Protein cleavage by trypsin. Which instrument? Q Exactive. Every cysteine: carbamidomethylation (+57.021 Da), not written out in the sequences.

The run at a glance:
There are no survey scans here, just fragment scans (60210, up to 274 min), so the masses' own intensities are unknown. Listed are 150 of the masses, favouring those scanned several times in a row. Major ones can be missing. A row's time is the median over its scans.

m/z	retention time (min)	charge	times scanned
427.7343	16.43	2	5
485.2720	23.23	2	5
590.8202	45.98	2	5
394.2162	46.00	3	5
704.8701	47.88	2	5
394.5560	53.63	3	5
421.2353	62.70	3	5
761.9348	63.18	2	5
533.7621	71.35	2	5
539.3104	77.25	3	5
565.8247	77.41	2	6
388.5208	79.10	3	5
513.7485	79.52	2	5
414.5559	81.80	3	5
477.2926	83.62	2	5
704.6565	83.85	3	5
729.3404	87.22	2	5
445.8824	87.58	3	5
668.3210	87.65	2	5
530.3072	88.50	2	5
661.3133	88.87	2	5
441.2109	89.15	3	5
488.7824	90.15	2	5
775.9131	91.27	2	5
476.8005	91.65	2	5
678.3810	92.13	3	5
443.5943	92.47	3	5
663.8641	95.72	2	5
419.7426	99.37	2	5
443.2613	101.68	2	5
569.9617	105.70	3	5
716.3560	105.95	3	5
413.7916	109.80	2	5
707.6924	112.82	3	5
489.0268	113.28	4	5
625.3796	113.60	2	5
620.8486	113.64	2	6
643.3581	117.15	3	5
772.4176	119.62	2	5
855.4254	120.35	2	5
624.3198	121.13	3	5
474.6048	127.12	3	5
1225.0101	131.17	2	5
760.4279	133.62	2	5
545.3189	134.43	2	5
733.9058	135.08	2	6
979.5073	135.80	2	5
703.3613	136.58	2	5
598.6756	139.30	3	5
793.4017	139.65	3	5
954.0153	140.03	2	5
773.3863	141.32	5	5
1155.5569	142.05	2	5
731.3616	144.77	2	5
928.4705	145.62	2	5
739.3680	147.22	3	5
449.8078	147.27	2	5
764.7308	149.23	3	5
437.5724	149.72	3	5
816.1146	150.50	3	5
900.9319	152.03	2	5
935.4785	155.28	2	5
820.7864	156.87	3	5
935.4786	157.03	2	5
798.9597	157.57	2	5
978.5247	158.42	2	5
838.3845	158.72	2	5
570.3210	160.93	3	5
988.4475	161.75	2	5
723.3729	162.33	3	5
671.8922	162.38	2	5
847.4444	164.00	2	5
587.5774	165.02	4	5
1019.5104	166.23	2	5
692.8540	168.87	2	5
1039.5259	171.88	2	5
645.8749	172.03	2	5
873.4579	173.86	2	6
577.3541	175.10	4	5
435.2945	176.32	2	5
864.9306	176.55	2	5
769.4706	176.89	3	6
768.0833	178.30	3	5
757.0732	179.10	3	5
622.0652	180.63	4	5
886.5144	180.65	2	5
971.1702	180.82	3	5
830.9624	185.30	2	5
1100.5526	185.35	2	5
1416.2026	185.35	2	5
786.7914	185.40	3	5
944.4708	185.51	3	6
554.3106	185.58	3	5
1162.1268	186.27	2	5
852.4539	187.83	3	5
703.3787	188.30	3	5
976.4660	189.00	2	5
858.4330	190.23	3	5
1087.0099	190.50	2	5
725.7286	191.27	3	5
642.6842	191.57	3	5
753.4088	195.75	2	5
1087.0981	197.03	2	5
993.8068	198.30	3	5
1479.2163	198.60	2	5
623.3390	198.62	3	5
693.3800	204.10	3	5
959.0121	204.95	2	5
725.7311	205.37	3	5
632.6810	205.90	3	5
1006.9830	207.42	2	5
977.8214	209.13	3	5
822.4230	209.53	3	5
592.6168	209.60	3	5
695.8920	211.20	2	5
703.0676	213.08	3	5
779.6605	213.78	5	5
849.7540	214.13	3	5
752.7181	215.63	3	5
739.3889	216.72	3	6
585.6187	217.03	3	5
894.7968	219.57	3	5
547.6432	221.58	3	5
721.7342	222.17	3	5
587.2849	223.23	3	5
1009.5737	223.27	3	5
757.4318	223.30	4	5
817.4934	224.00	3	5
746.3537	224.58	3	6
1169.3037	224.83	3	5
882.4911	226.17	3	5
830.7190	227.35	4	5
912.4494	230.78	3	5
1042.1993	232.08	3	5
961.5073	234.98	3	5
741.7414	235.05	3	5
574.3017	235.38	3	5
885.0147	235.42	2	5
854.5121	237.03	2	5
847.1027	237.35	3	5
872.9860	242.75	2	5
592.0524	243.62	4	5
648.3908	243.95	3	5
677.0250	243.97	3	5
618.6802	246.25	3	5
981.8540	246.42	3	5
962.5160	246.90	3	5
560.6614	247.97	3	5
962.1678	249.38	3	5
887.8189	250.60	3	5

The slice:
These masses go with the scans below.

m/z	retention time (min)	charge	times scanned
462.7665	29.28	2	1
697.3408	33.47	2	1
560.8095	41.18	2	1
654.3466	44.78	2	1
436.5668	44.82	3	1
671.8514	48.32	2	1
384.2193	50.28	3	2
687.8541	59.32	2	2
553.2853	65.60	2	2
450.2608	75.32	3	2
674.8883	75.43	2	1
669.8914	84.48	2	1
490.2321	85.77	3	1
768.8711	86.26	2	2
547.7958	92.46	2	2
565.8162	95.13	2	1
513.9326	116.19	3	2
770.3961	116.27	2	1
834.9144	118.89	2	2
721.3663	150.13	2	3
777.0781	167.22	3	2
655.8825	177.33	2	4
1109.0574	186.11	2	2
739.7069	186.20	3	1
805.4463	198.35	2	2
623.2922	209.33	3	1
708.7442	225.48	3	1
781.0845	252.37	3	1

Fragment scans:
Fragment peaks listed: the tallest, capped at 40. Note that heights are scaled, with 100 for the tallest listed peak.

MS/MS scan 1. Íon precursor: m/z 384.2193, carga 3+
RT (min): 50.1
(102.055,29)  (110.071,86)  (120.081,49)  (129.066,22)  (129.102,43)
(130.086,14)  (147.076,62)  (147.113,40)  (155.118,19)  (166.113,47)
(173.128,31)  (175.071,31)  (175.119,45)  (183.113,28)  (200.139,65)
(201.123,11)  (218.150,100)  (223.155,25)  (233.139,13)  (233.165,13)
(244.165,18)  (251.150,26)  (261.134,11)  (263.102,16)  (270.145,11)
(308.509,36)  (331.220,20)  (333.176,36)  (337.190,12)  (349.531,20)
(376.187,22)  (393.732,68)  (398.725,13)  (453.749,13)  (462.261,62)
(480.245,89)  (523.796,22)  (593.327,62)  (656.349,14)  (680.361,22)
Plausible peptides:
  NLHLNLDRR | 0.99
Annotation:
110.071	Imm-H
166.113	y2++
175.119	y1
200.139	a2
308.509	y7+++
331.220	y2
337.190	y5++
393.732	y6++
453.749	y7-NH3++
462.261	y7++
656.349	y5-NH3

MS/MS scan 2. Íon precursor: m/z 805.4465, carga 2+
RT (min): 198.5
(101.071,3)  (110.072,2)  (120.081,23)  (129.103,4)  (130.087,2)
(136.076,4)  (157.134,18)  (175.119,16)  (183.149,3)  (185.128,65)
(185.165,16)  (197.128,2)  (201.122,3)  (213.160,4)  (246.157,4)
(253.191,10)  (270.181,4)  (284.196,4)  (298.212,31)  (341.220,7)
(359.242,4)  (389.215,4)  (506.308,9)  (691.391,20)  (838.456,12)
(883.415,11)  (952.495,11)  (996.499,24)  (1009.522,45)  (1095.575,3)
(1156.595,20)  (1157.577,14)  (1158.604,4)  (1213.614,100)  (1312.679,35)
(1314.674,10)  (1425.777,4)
Plausible peptides:
  IAIVGFGNFGQFLAR | 0.99
Annotation:
101.071	Imm-Q
120.081	Imm-F
157.134	a2
175.119	y1
185.128	b2
185.165	IV-CO internal
213.160	IV internal
246.157	y2
270.181	IVG internal
284.196	AIV internal
298.212	b3
341.220	AIVG internal
359.242	y3
506.308	y4
691.391	y6
838.456	y7
952.495	y8
1009.522	y9
1156.595	y10
1213.614	y11
1312.679	y12
1425.777	y13

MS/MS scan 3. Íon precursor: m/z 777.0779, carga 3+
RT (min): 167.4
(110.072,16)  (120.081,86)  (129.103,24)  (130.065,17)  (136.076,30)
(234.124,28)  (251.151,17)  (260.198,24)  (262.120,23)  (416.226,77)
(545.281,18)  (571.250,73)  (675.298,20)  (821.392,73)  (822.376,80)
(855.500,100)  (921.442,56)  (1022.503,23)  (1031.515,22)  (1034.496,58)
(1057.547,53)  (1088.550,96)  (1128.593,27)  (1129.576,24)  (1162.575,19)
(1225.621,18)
Plausible peptides:
  LHPGGPFDPLGLASDPDQAALLK | 0.90
Annotation:
110.072	Imm-H
120.081	Imm-F
129.103	y1-H2O
251.151	b2
260.198	y2
571.250	PGGPFD internal
821.392	b8
855.500	y8
1031.515	b10
1057.547	y10
1088.550	b11
1128.593	y11

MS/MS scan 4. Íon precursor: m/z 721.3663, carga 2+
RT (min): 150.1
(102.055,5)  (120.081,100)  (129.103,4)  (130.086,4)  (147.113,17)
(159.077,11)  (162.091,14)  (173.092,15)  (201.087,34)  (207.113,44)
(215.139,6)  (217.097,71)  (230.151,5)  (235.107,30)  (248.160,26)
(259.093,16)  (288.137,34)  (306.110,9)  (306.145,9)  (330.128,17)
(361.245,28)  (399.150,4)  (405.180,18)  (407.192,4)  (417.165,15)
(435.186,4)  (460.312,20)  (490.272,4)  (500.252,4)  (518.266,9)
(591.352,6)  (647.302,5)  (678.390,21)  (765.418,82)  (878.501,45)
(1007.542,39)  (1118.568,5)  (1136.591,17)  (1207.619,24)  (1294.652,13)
Plausible peptides:
  FSAEEISSMVLTK | 0.99
Annotation:
102.055	Imm-E
120.081	Imm-F
129.103	y1-H2O
130.086	y1-NH3
147.113	y1
159.077	SA internal
173.092	AE-CO internal
201.087	AE internal
207.113	a2
215.139	LT internal
217.097	b2-H2O
230.151	y2-H2O
235.107	b2
248.160	y2
259.093	EE internal
288.137	b3-H2O
306.110	SSM internal
306.145	b3
330.128	AEE internal
361.245	y3
405.180	SSMV internal
407.192	a4
435.186	b4
460.312	y4
591.352	y5
678.390	y6
765.418	y7
878.501	y8
1007.542	y9
1118.568	y10-H2O
1136.591	y10
1207.619	y11
1294.652	y12

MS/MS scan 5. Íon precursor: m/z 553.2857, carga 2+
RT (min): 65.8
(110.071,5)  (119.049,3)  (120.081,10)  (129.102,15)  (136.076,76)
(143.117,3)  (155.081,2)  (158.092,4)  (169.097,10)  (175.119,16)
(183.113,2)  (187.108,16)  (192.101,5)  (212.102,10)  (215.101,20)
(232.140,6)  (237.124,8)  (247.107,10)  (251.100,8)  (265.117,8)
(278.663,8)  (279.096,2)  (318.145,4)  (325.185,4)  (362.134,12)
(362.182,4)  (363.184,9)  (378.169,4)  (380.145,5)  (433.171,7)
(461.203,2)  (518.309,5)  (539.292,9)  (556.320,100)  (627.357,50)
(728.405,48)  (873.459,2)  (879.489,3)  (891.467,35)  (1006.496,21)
Plausible peptides: no reliable match

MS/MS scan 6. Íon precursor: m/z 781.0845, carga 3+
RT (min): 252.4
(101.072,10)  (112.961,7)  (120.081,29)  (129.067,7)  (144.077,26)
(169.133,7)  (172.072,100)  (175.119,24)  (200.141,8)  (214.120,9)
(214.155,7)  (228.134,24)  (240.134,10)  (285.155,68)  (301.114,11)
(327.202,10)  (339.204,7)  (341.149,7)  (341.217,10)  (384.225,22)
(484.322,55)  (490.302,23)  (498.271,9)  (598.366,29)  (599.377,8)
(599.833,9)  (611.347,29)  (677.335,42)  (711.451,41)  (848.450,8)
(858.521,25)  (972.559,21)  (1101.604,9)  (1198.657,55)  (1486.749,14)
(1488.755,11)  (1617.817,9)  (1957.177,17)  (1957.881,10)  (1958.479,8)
Plausible peptides:
  (carb)-QLVNLLMSNSPENFLNPVIR | 0.90
Annotation:
101.072	Imm-Q
120.081	Imm-F
144.077	a1
172.072	b1
175.119	y1
200.141	NL-CO internal
214.120	VN internal
228.134	NL internal
285.155	b2
327.202	LVN internal
341.217	NLL internal
384.225	b3
484.322	y4
498.271	b4
598.366	y5
599.833	y10++
611.347	b5
711.451	y6
858.521	y7
972.559	y8
1101.604	y9
1198.657	y10
1617.817	y14

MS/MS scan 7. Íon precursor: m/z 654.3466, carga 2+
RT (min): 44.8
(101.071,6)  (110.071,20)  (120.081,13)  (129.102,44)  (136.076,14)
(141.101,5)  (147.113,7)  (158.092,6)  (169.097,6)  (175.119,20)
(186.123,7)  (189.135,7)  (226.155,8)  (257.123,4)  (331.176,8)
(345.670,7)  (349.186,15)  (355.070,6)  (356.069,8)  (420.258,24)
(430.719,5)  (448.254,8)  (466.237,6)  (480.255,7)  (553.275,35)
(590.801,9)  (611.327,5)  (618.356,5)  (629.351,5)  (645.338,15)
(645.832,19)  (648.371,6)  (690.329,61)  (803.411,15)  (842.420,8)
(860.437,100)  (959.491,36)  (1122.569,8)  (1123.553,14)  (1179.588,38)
Plausible peptides:
  KGYVGIHSSGFR | 0.99
Annotation:
110.071	Imm-H
120.081	Imm-F
136.076	Imm-Y
158.092	y1-NH3
169.097	b2-NH3
175.119	y1
186.123	b2
331.176	b3-H2O
345.670	y6++
349.186	b3
420.258	a4
430.719	y8++
448.254	b4
466.237	y4
480.255	y9++
553.275	y5
618.356	b6
645.338	precursor-H2O++
645.832	precursor-NH3++
690.329	y6
803.411	y7
842.420	y8-H2O
860.437	y8
959.491	y9
1122.569	y10
1179.588	y11

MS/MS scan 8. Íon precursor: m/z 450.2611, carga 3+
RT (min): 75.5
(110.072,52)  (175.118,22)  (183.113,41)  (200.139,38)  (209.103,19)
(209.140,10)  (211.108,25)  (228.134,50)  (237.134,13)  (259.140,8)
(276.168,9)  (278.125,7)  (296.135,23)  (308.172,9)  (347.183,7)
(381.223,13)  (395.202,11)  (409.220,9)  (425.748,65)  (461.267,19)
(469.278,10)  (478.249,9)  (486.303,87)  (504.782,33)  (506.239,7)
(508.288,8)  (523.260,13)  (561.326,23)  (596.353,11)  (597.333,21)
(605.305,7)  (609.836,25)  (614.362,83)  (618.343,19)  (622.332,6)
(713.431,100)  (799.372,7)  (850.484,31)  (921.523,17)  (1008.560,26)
Plausible peptides:
  LNLSAHVQPITR | 0.99
Annotation:
110.072	Imm-H
175.118	y1
200.139	a2
209.103	AH internal
209.140	HV-CO internal
211.108	b2-NH3
228.134	b2
237.134	HV internal
259.140	y2-NH3
276.168	y2
278.125	SAH-H2O internal
296.135	SAH internal
308.172	AHV internal
395.202	SAHV internal
409.220	LSAH internal
425.748	y7++
461.267	y8++
469.278	y4-NH3
486.303	y4
504.782	y9++
561.326	y10++
596.353	y5-H2O
597.333	y5-NH3
609.836	y11-NH3++
614.362	y5
618.343	y11++
713.431	y6
850.484	y7
921.523	y8
1008.560	y9

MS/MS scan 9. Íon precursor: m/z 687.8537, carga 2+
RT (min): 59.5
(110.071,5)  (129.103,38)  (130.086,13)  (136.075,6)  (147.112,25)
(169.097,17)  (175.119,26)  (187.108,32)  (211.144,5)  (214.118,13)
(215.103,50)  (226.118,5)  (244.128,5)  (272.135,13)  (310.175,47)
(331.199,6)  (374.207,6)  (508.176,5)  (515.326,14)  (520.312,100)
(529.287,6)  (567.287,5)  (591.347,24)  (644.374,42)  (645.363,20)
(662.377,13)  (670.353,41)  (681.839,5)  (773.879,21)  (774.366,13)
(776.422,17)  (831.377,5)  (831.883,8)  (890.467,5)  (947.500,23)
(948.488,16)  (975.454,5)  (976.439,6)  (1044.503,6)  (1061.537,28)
Plausible peptides:
  VDVNGNNAAPIYK | 0.50
  VDVNGNNAAPLYK | 0.50
Annotation, taking the likeliest candidate:
129.103	y1-H2O
130.086	y1-NH3
136.075	Imm-Y
147.112	y1
169.097	AP internal
187.108	a2
211.144	PI internal
214.118	VN internal
215.103	b2
310.175	y2
374.207	PIY internal
520.312	y4
591.347	y5
645.363	y6-NH3
662.377	y6
776.422	y7
890.467	y8
947.500	y9
1044.503	y10-NH3
1061.537	y10

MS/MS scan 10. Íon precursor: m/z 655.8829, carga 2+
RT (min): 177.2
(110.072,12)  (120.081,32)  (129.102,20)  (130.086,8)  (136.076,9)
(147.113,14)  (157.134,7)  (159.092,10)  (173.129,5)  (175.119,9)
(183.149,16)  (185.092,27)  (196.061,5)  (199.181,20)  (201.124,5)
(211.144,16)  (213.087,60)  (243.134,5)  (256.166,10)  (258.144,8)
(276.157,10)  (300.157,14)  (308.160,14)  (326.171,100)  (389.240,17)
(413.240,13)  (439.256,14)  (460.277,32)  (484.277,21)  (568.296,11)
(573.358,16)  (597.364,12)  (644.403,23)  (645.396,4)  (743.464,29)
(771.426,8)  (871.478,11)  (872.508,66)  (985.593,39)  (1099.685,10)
Plausible peptides: none found

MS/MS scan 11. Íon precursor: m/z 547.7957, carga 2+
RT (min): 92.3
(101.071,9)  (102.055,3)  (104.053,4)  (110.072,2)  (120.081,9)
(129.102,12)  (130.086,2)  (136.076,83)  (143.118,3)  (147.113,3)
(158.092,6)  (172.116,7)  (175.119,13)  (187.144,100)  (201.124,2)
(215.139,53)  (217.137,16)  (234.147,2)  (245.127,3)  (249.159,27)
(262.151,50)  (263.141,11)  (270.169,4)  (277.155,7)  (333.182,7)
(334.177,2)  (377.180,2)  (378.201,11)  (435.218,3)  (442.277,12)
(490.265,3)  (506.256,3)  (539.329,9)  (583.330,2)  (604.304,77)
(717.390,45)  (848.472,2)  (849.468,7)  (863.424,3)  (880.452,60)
Plausible peptides:
  TLYIGGLDSR | 0.99
Annotation:
136.076	Imm-Y
158.092	y1-NH3
175.119	y1
187.144	a2
215.139	b2
245.127	y2-NH3
249.159	LY-CO internal
262.151	y2
277.155	LY internal
334.177	YIG internal
377.180	y3
378.201	b3
490.265	y4
604.304	y6
717.390	y7
863.424	y8-NH3
880.452	y8

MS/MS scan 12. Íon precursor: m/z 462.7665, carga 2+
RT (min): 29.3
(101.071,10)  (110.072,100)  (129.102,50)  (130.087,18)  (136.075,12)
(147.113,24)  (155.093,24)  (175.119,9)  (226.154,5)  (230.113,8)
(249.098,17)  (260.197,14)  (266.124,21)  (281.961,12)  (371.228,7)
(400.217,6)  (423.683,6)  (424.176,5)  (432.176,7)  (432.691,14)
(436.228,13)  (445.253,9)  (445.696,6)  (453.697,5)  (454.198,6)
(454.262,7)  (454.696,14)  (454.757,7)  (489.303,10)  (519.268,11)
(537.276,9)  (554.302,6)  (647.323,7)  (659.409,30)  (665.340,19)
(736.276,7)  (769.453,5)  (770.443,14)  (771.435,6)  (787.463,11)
Plausible peptides:
  HQGITQLK | 0.99
Annotation:
101.071	Imm-Q
110.072	Imm-H
129.102	y1-H2O
130.087	y1-NH3
147.113	y1
230.113	TQ internal
249.098	b2-NH3
260.197	y2
266.124	b2
371.228	y3-NH3
400.217	QGIT internal
436.228	b4
489.303	y4
519.268	b5-H2O
537.276	b5
647.323	b6-H2O
659.409	y6
665.340	b6
769.453	y7-H2O
770.443	y7-NH3
787.463	y7

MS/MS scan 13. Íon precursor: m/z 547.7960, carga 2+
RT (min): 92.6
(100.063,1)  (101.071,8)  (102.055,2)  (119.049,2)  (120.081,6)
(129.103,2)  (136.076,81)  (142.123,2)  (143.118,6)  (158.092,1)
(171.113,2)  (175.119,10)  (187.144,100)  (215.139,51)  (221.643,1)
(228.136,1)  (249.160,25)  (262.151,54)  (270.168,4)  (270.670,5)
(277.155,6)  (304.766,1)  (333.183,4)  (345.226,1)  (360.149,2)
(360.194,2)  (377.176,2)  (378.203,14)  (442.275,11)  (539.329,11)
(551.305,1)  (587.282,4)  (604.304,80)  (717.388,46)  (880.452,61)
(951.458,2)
Same precursor as scan 11 and at about the same time. Recurring here: that scan's b2, b3, y1, y2, y3, y6, y7 and y8.
Plausible peptides:
  TLYIGGLDSR | 0.99
Annotation:
136.076	Imm-Y
143.118	IG-CO internal
158.092	y1-NH3
171.113	IG internal
175.119	y1
187.144	a2
215.139	b2
228.136	IGG internal
249.160	LY-CO internal
262.151	y2
277.155	LY internal
360.149	y3-NH3
360.194	b3-H2O
377.176	y3
378.203	b3
587.282	y6-NH3
604.304	y6
717.388	y7
880.452	y8

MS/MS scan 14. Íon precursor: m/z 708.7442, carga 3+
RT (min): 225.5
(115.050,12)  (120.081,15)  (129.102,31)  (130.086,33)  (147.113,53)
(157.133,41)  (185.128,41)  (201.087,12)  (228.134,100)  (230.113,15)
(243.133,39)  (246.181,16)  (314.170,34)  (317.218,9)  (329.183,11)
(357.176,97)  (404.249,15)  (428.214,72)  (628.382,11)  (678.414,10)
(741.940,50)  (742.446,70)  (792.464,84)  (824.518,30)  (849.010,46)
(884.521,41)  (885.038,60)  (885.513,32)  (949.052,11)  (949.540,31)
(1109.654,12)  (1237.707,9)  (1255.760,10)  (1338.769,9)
Plausible peptides:
  (carb)-ALEALTGAVFQRPPLISAVK | 0.85
Annotation:
115.050	b1
120.081	Imm-F
129.102	y1-H2O
130.086	y1-NH3
147.113	y1
157.133	AL-CO internal
185.128	AL internal
201.087	EA internal
228.134	b2
230.113	TGA internal
243.133	LE internal
246.181	y2
314.170	LEA internal
317.218	y3
329.183	a3
357.176	b3
404.249	y4
428.214	b4
628.382	y11++
741.940	y14++
742.446	y14++ 13C
792.464	y15++
824.518	y8
849.010	y16++
884.521	y17++
949.052	y18++
1255.760	y11

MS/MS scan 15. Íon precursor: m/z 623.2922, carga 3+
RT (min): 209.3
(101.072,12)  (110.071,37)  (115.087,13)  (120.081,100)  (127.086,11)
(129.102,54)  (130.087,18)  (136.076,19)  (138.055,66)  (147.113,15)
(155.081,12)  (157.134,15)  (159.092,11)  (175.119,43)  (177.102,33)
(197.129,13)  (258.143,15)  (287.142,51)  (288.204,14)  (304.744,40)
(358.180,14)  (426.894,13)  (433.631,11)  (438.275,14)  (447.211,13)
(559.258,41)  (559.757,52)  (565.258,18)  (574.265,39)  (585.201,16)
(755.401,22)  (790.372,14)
Plausible peptides: none found

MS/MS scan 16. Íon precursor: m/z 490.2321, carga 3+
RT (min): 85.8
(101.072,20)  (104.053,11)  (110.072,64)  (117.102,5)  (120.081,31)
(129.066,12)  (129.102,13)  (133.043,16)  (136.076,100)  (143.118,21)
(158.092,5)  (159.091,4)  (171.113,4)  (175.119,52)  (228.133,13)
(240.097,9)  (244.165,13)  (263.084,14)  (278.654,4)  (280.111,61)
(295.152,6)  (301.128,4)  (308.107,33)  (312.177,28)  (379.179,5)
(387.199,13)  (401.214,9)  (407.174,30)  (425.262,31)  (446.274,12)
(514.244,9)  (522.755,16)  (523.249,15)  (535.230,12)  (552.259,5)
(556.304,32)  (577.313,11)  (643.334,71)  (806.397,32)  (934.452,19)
Plausible peptides:
  CFVQQYSMIHR | 0.99
Annotation:
101.072	Imm-Q
104.053	Imm-M
110.072	Imm-H
120.081	Imm-F
133.043	a1
136.076	Imm-Y
158.092	y1-NH3
175.119	y1
228.133	VQ internal
278.654	y4++
280.111	a2
295.152	y2-NH3
308.107	b2
312.177	y2
379.179	a3
407.174	b3
425.262	y3
522.755	y8-H2O++
523.249	y8-NH3++
535.230	b4
556.304	y4
643.334	y5
806.397	y6
934.452	y7

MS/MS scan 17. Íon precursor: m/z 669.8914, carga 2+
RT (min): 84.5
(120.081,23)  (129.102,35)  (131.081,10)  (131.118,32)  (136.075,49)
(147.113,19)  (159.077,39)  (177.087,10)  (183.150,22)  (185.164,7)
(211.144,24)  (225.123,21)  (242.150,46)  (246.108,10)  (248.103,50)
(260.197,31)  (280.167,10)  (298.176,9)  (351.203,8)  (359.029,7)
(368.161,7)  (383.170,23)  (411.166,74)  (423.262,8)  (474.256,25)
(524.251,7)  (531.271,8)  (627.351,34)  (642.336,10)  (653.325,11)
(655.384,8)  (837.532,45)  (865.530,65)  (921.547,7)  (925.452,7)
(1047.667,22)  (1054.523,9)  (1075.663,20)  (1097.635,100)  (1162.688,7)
Plausible peptides:
  IQSAVRPIPLSAS | 0.90
Annotation:
159.077	y2-H2O
177.087	y2
225.123	b2-NH3
242.150	b2
246.108	y3-H2O
280.167	PLS-H2O internal
298.176	PLS internal
474.256	y5
655.384	b6
837.532	a8
865.530	b8
921.547	y9-H2O
1047.667	a10
1075.663	b10
1097.635	y11
1162.688	b11

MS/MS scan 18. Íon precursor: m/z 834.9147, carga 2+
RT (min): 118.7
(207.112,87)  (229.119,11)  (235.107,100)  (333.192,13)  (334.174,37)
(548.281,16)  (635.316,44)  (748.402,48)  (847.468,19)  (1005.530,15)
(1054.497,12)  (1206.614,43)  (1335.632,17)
Plausible peptides:
  SFVESNGTVLSTNWK | 0.99
Annotation:
207.112	a2
229.119	VE internal
235.107	b2
333.192	y2
334.174	b3
548.281	y4
635.316	y5
748.402	y6
847.468	y7
1005.530	y9
1206.614	y11
1335.632	y12

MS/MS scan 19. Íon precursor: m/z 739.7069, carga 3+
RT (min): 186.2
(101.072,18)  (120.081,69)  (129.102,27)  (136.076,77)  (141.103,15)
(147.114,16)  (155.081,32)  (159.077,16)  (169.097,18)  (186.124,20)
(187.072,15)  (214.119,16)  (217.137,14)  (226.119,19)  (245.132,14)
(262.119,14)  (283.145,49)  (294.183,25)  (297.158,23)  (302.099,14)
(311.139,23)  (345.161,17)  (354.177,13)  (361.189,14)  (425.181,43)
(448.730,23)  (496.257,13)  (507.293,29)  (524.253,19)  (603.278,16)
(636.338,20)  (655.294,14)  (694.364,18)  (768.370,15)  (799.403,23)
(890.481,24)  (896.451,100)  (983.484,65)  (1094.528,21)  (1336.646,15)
Plausible peptides:
  YFNVMILGPAQSPYEGGVFK | 0.99
Annotation:
101.072	Imm-Q
120.081	Imm-F
129.102	y1-H2O
136.076	Imm-Y
141.103	PA-CO internal
147.114	y1
155.081	GP internal
159.077	EG-CO internal
169.097	PA internal
186.124	NV-CO internal
187.072	EG internal
214.119	NV internal
217.137	MI-CO internal
226.119	GPA internal
245.132	MI internal
262.119	FN internal
283.145	a2
294.183	y2
297.158	PAQ internal
311.139	b2
345.161	NVM internal
354.177	GPAQ internal
361.189	FNV internal
425.181	b3
448.730	y8++
496.257	a4
507.293	y5
524.253	b4
603.278	PYEGGV internal
636.338	y6
655.294	b5
768.370	b6
799.403	y7
896.451	y8
983.484	y9
1094.528	y10-NH3
1336.646	y13

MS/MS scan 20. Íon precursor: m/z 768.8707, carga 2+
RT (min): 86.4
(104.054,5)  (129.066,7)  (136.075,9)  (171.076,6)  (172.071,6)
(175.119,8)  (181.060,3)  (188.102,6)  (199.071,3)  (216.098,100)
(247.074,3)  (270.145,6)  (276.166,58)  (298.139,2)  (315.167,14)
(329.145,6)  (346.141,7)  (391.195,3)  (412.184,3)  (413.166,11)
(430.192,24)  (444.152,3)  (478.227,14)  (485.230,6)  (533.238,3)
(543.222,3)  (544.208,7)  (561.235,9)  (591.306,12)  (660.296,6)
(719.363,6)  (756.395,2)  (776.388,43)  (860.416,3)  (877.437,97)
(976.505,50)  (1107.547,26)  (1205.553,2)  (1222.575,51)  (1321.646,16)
Plausible peptides:
  TNVDMVTGQLSDTR | 0.99
Annotation:
104.054	Imm-M
175.119	y1
188.102	a2
199.071	b2-NH3
216.098	b2
247.074	DM internal
276.166	y2
298.139	b3-NH3
315.167	b3
329.145	NVD internal
346.141	VDM internal
391.195	y3
412.184	b4-H2O
413.166	b4-NH3
430.192	b4
478.227	y4
533.238	a5
543.222	b5-H2O
544.208	b5-NH3
561.235	b5
591.306	y5
660.296	b6
719.363	y6
776.388	y7
860.416	y8-NH3
877.437	y8
976.505	y9
1107.547	y10
1205.553	y11-NH3
1222.575	y11
1321.646	y12

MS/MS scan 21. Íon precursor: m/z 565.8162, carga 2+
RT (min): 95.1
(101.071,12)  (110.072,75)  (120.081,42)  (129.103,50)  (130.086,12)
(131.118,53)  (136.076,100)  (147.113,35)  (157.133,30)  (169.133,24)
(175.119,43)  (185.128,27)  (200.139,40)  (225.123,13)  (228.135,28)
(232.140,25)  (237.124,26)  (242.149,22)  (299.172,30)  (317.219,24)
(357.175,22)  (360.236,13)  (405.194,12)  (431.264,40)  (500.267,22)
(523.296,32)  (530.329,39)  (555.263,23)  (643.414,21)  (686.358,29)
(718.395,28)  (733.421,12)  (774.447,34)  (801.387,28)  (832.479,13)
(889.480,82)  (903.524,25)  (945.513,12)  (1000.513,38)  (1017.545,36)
Plausible peptides:
  IQDMLVNGIK | 0.99
Annotation:
101.071	Imm-Q
129.103	y1-H2O
130.086	y1-NH3
147.113	y1
225.123	b2-NH3
242.149	b2
317.219	y3
357.175	b3
431.264	y4
500.267	y9-H2O++
530.329	y5
643.414	y6
774.447	y7
889.480	y8
1000.513	y9-NH3
1017.545	y9

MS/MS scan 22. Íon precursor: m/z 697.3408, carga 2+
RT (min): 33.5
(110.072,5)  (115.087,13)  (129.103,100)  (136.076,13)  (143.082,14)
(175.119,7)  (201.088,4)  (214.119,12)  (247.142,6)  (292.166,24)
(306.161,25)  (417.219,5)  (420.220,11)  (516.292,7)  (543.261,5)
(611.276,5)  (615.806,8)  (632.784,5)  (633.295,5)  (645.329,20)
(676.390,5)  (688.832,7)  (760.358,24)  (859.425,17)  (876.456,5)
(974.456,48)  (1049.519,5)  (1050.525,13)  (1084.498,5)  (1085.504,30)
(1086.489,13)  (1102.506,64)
Plausible peptides:
  YKQDVDEVNQR | 0.99
Annotation:
136.076	Imm-Y
175.119	y1
214.119	VN internal
292.166	b2
417.219	y3
420.220	b3
516.292	y4
615.806	y10++
645.329	y5
688.832	precursor-NH3++
760.358	y6
859.425	y7
974.456	y8
1084.498	y9-H2O
1085.504	y9-NH3
1102.506	y9

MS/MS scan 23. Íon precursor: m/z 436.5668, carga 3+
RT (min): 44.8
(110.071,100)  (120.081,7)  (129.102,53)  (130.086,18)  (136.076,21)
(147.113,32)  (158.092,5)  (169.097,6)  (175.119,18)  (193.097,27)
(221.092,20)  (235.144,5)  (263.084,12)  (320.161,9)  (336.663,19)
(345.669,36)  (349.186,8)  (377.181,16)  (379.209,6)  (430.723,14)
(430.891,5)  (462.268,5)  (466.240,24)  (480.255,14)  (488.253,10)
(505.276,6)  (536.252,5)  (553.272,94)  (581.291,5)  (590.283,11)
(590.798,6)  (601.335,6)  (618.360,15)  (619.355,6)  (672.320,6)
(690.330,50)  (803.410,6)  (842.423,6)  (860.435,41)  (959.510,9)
Same neutral mass as scan 7, in a different charge state and at about the same time. Shared peaks include that scan's y5, y6, y6++, y7, y8, y8++, y9 and y9++.
Plausible peptides:
  KGYVGIHSSGFR | 0.99
Annotation:
110.071	Imm-H
120.081	Imm-F
136.076	Imm-Y
158.092	y1-NH3
169.097	b2-NH3
175.119	y1
193.097	GY-CO internal
221.092	GY internal
320.161	GYV internal
336.663	y6-H2O++
345.669	y6++
349.186	b3
377.181	GYVG internal
379.209	y3
430.723	y8++
430.891	precursor-NH3+++
466.240	y4
480.255	y9++
488.253	b5-NH3
505.276	b5
553.272	y5
581.291	y11-H2O++
601.335	b6-NH3
618.360	b6
672.320	y6-H2O
690.330	y6
803.410	y7
842.423	y8-H2O
860.435	y8
959.510	y9

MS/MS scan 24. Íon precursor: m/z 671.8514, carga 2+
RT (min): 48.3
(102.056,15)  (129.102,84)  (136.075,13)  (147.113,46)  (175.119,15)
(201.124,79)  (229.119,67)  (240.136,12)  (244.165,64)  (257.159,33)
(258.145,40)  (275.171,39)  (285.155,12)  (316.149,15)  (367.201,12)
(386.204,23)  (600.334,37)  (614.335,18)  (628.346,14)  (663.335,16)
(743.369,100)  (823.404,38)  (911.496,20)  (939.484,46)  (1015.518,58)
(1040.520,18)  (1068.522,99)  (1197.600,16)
Plausible peptides:
  DLVGSRDPVEQK | 0.99
Annotation:
102.056	Imm-E
129.102	y1-H2O
147.113	y1
201.124	a2
229.119	b2
257.159	y2-H2O
258.145	y2-NH3
275.171	y2
367.201	b4-H2O
386.204	y3-H2O
600.334	y5
614.335	y11++
628.346	b6
663.335	precursor-NH3++
743.369	b7
823.404	b8-NH3
911.496	a9
939.484	b9
1015.518	y9
1068.522	b10

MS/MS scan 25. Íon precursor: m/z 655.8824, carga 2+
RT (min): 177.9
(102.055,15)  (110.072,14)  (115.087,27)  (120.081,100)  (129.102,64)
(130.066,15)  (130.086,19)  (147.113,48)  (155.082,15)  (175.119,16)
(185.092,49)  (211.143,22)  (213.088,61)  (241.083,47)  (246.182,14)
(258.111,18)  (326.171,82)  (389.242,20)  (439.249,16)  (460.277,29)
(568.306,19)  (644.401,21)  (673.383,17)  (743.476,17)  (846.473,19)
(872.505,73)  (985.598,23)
Plausible peptides: no confident match

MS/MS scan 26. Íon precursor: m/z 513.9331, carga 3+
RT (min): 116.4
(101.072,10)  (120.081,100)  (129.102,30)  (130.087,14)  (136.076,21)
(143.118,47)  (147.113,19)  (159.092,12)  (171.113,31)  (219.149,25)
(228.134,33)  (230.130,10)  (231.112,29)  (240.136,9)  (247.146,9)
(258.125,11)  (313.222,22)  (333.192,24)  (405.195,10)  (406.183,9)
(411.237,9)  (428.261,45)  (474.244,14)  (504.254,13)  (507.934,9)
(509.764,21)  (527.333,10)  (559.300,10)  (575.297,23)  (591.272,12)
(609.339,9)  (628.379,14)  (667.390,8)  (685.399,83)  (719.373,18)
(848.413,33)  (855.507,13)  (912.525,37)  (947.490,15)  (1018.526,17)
Plausible peptides:
  QFFVAVEKEEWK | 0.99
Annotation:
101.072	a1
120.081	Imm-F
129.102	y1-H2O
130.087	y1-NH3
143.118	VA-CO internal
147.113	y1
159.092	Imm-W
171.113	VA internal
219.149	FV-CO internal
247.146	FV internal
258.125	b2-H2O
333.192	y2
405.195	b3-H2O
406.183	b3-NH3
474.244	y7++
504.254	b4-H2O
507.934	precursor-H2O+++
509.764	y8++
559.300	y9++
575.297	b5-H2O
591.272	y4
719.373	y5
848.413	y6
947.490	y7
1018.526	y8

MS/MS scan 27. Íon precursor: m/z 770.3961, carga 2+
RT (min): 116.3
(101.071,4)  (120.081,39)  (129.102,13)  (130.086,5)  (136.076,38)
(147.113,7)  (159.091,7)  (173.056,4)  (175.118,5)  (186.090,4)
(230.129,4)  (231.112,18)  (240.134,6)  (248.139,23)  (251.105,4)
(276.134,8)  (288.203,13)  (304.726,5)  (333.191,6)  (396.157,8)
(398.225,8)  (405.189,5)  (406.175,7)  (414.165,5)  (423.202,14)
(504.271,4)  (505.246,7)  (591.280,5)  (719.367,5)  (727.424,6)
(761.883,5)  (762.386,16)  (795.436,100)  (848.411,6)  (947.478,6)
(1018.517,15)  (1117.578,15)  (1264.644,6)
The same neutral mass as scan 26, in a different charge state and at about the same time. Shared peaks include that scan's y1, y2, y4, y5, y6, y7 and y8.
Plausible peptides:
  QFFVAVEKEEWK | 0.99
Annotation:
101.071	a1
120.081	Imm-F
129.102	y1-H2O
130.086	y1-NH3
147.113	y1
159.091	Imm-W
248.139	a2
276.134	b2
333.191	y2
405.189	b3-H2O
406.175	b3-NH3
423.202	b3
505.246	b4-NH3
591.280	y4
719.367	y5
761.883	precursor-NH3++
848.411	y6
947.478	y7
1018.517	y8
1117.578	y9
1264.644	y10

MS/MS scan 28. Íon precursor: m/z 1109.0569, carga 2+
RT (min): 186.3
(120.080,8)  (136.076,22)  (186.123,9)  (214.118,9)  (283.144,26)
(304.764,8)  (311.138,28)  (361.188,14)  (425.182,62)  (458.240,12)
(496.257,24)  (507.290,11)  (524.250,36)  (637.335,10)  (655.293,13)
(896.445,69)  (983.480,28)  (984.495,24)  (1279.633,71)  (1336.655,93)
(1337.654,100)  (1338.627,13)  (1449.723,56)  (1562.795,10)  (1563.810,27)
Same neutral mass as scan 19, in a different charge state and at about the same time. The peaks in common include scan 19's b2, b3, b4, b5, y5, y8, y9 and y13.
Plausible peptides:
  YFNVMILGPAQSPYEGGVFK | 0.99
Annotation:
120.080	Imm-F
136.076	Imm-Y
186.123	NV-CO internal
214.118	NV internal
283.144	a2
311.138	b2
361.188	FNV internal
425.182	b3
458.240	NVMI internal
496.257	a4
507.290	y5
524.250	b4
655.293	b5
896.445	y8
983.480	y9
1279.633	y12
1336.655	y13
1337.654	y13 13C
1449.723	y14
1562.795	y15

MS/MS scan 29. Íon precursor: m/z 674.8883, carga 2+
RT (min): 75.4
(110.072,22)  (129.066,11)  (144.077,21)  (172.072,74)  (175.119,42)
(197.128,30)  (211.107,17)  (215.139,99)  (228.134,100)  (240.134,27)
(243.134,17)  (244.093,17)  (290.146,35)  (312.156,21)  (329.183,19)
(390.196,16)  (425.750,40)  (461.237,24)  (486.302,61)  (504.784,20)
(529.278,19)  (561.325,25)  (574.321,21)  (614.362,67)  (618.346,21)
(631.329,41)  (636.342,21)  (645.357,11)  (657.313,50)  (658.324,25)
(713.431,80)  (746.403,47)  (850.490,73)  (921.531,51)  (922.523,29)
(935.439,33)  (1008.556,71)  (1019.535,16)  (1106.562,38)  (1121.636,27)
The same neutral mass as scan 8, in a different charge state and at about the same time. Shared peaks include that scan's y6, y7, y7++, y8, y9, y9++, y10++ and y11++.
Plausible peptides:
  LNLSAHVQPITR | 0.99
Annotation:
110.072	Imm-H
175.119	y1
197.128	IT-H2O internal
211.107	b2-NH3
215.139	IT internal
228.134	b2
425.750	y7++
486.302	y4
504.784	y9++
561.325	y10++
614.362	y5
618.346	y11++
636.342	b6
713.431	y6
850.490	y7
921.531	y8
1008.556	y9
1121.636	y10

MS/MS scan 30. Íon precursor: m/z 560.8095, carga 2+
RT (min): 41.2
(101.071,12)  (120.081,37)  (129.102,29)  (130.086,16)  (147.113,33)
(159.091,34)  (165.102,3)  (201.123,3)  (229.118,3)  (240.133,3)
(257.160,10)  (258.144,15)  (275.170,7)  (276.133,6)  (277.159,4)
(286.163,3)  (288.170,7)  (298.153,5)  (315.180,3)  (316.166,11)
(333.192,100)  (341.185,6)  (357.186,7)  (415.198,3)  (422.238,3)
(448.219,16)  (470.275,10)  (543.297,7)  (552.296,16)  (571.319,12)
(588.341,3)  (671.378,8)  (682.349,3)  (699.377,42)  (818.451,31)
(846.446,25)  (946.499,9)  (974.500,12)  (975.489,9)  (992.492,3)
Plausible peptides:
  RAELTQFQK | 0.99
Annotation:
101.071	Imm-Q
120.081	Imm-F
129.102	y1-H2O
130.086	y1-NH3
147.113	y1
257.160	y2-H2O
258.144	y2-NH3
275.170	y2
276.133	QF internal
277.159	b5-H2O++
286.163	b5++
341.185	b6-H2O++
357.186	b3
422.238	y3
470.275	b4
552.296	precursor-NH3++
571.319	b5
671.378	a6
682.349	b6-NH3
699.377	b6
818.451	a7
846.446	b7
946.499	y8-H2O
974.500	b8

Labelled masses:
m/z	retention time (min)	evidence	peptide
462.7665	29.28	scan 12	HQGITQLK
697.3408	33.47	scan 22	YKQDVDEVNQR
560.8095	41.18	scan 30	RAELTQFQK
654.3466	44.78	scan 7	KGYVGIHSSGFR
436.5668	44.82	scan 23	KGYVGIHSSGFR
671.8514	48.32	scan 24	DLVGSRDPVEQK
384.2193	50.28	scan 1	NLHLNLDRR
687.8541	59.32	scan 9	VDVNGNNAAPIYK (I or L uncertain)
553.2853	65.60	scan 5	unassigned
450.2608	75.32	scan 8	LNLSAHVQPITR
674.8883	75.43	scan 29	LNLSAHVQPITR
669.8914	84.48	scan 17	IQSAVRPIPLSAS
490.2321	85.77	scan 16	CFVQQYSMIHR
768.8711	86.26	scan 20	TNVDMVTGQLSDTR
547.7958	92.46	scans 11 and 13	TLYIGGLDSR
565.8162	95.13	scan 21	IQDMLVNGIK
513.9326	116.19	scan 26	QFFVAVEKEEWK
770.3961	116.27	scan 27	QFFVAVEKEEWK
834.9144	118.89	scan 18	SFVESNGTVLSTNWK
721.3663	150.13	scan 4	FSAEEISSMVLTK
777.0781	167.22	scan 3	LHPGGPFDPLGLASDPDQAALLK
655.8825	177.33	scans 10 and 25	unassigned
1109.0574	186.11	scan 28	YFNVMILGPAQSPYEGGVFK
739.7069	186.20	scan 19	YFNVMILGPAQSPYEGGVFK
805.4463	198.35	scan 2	IAIVGFGNFGQFLAR
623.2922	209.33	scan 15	unassigned
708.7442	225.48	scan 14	(carb)-ALEALTGAVFQRPPLISAVK
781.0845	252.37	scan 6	(carb)-QLVNLLMSNSPENFLNPVIR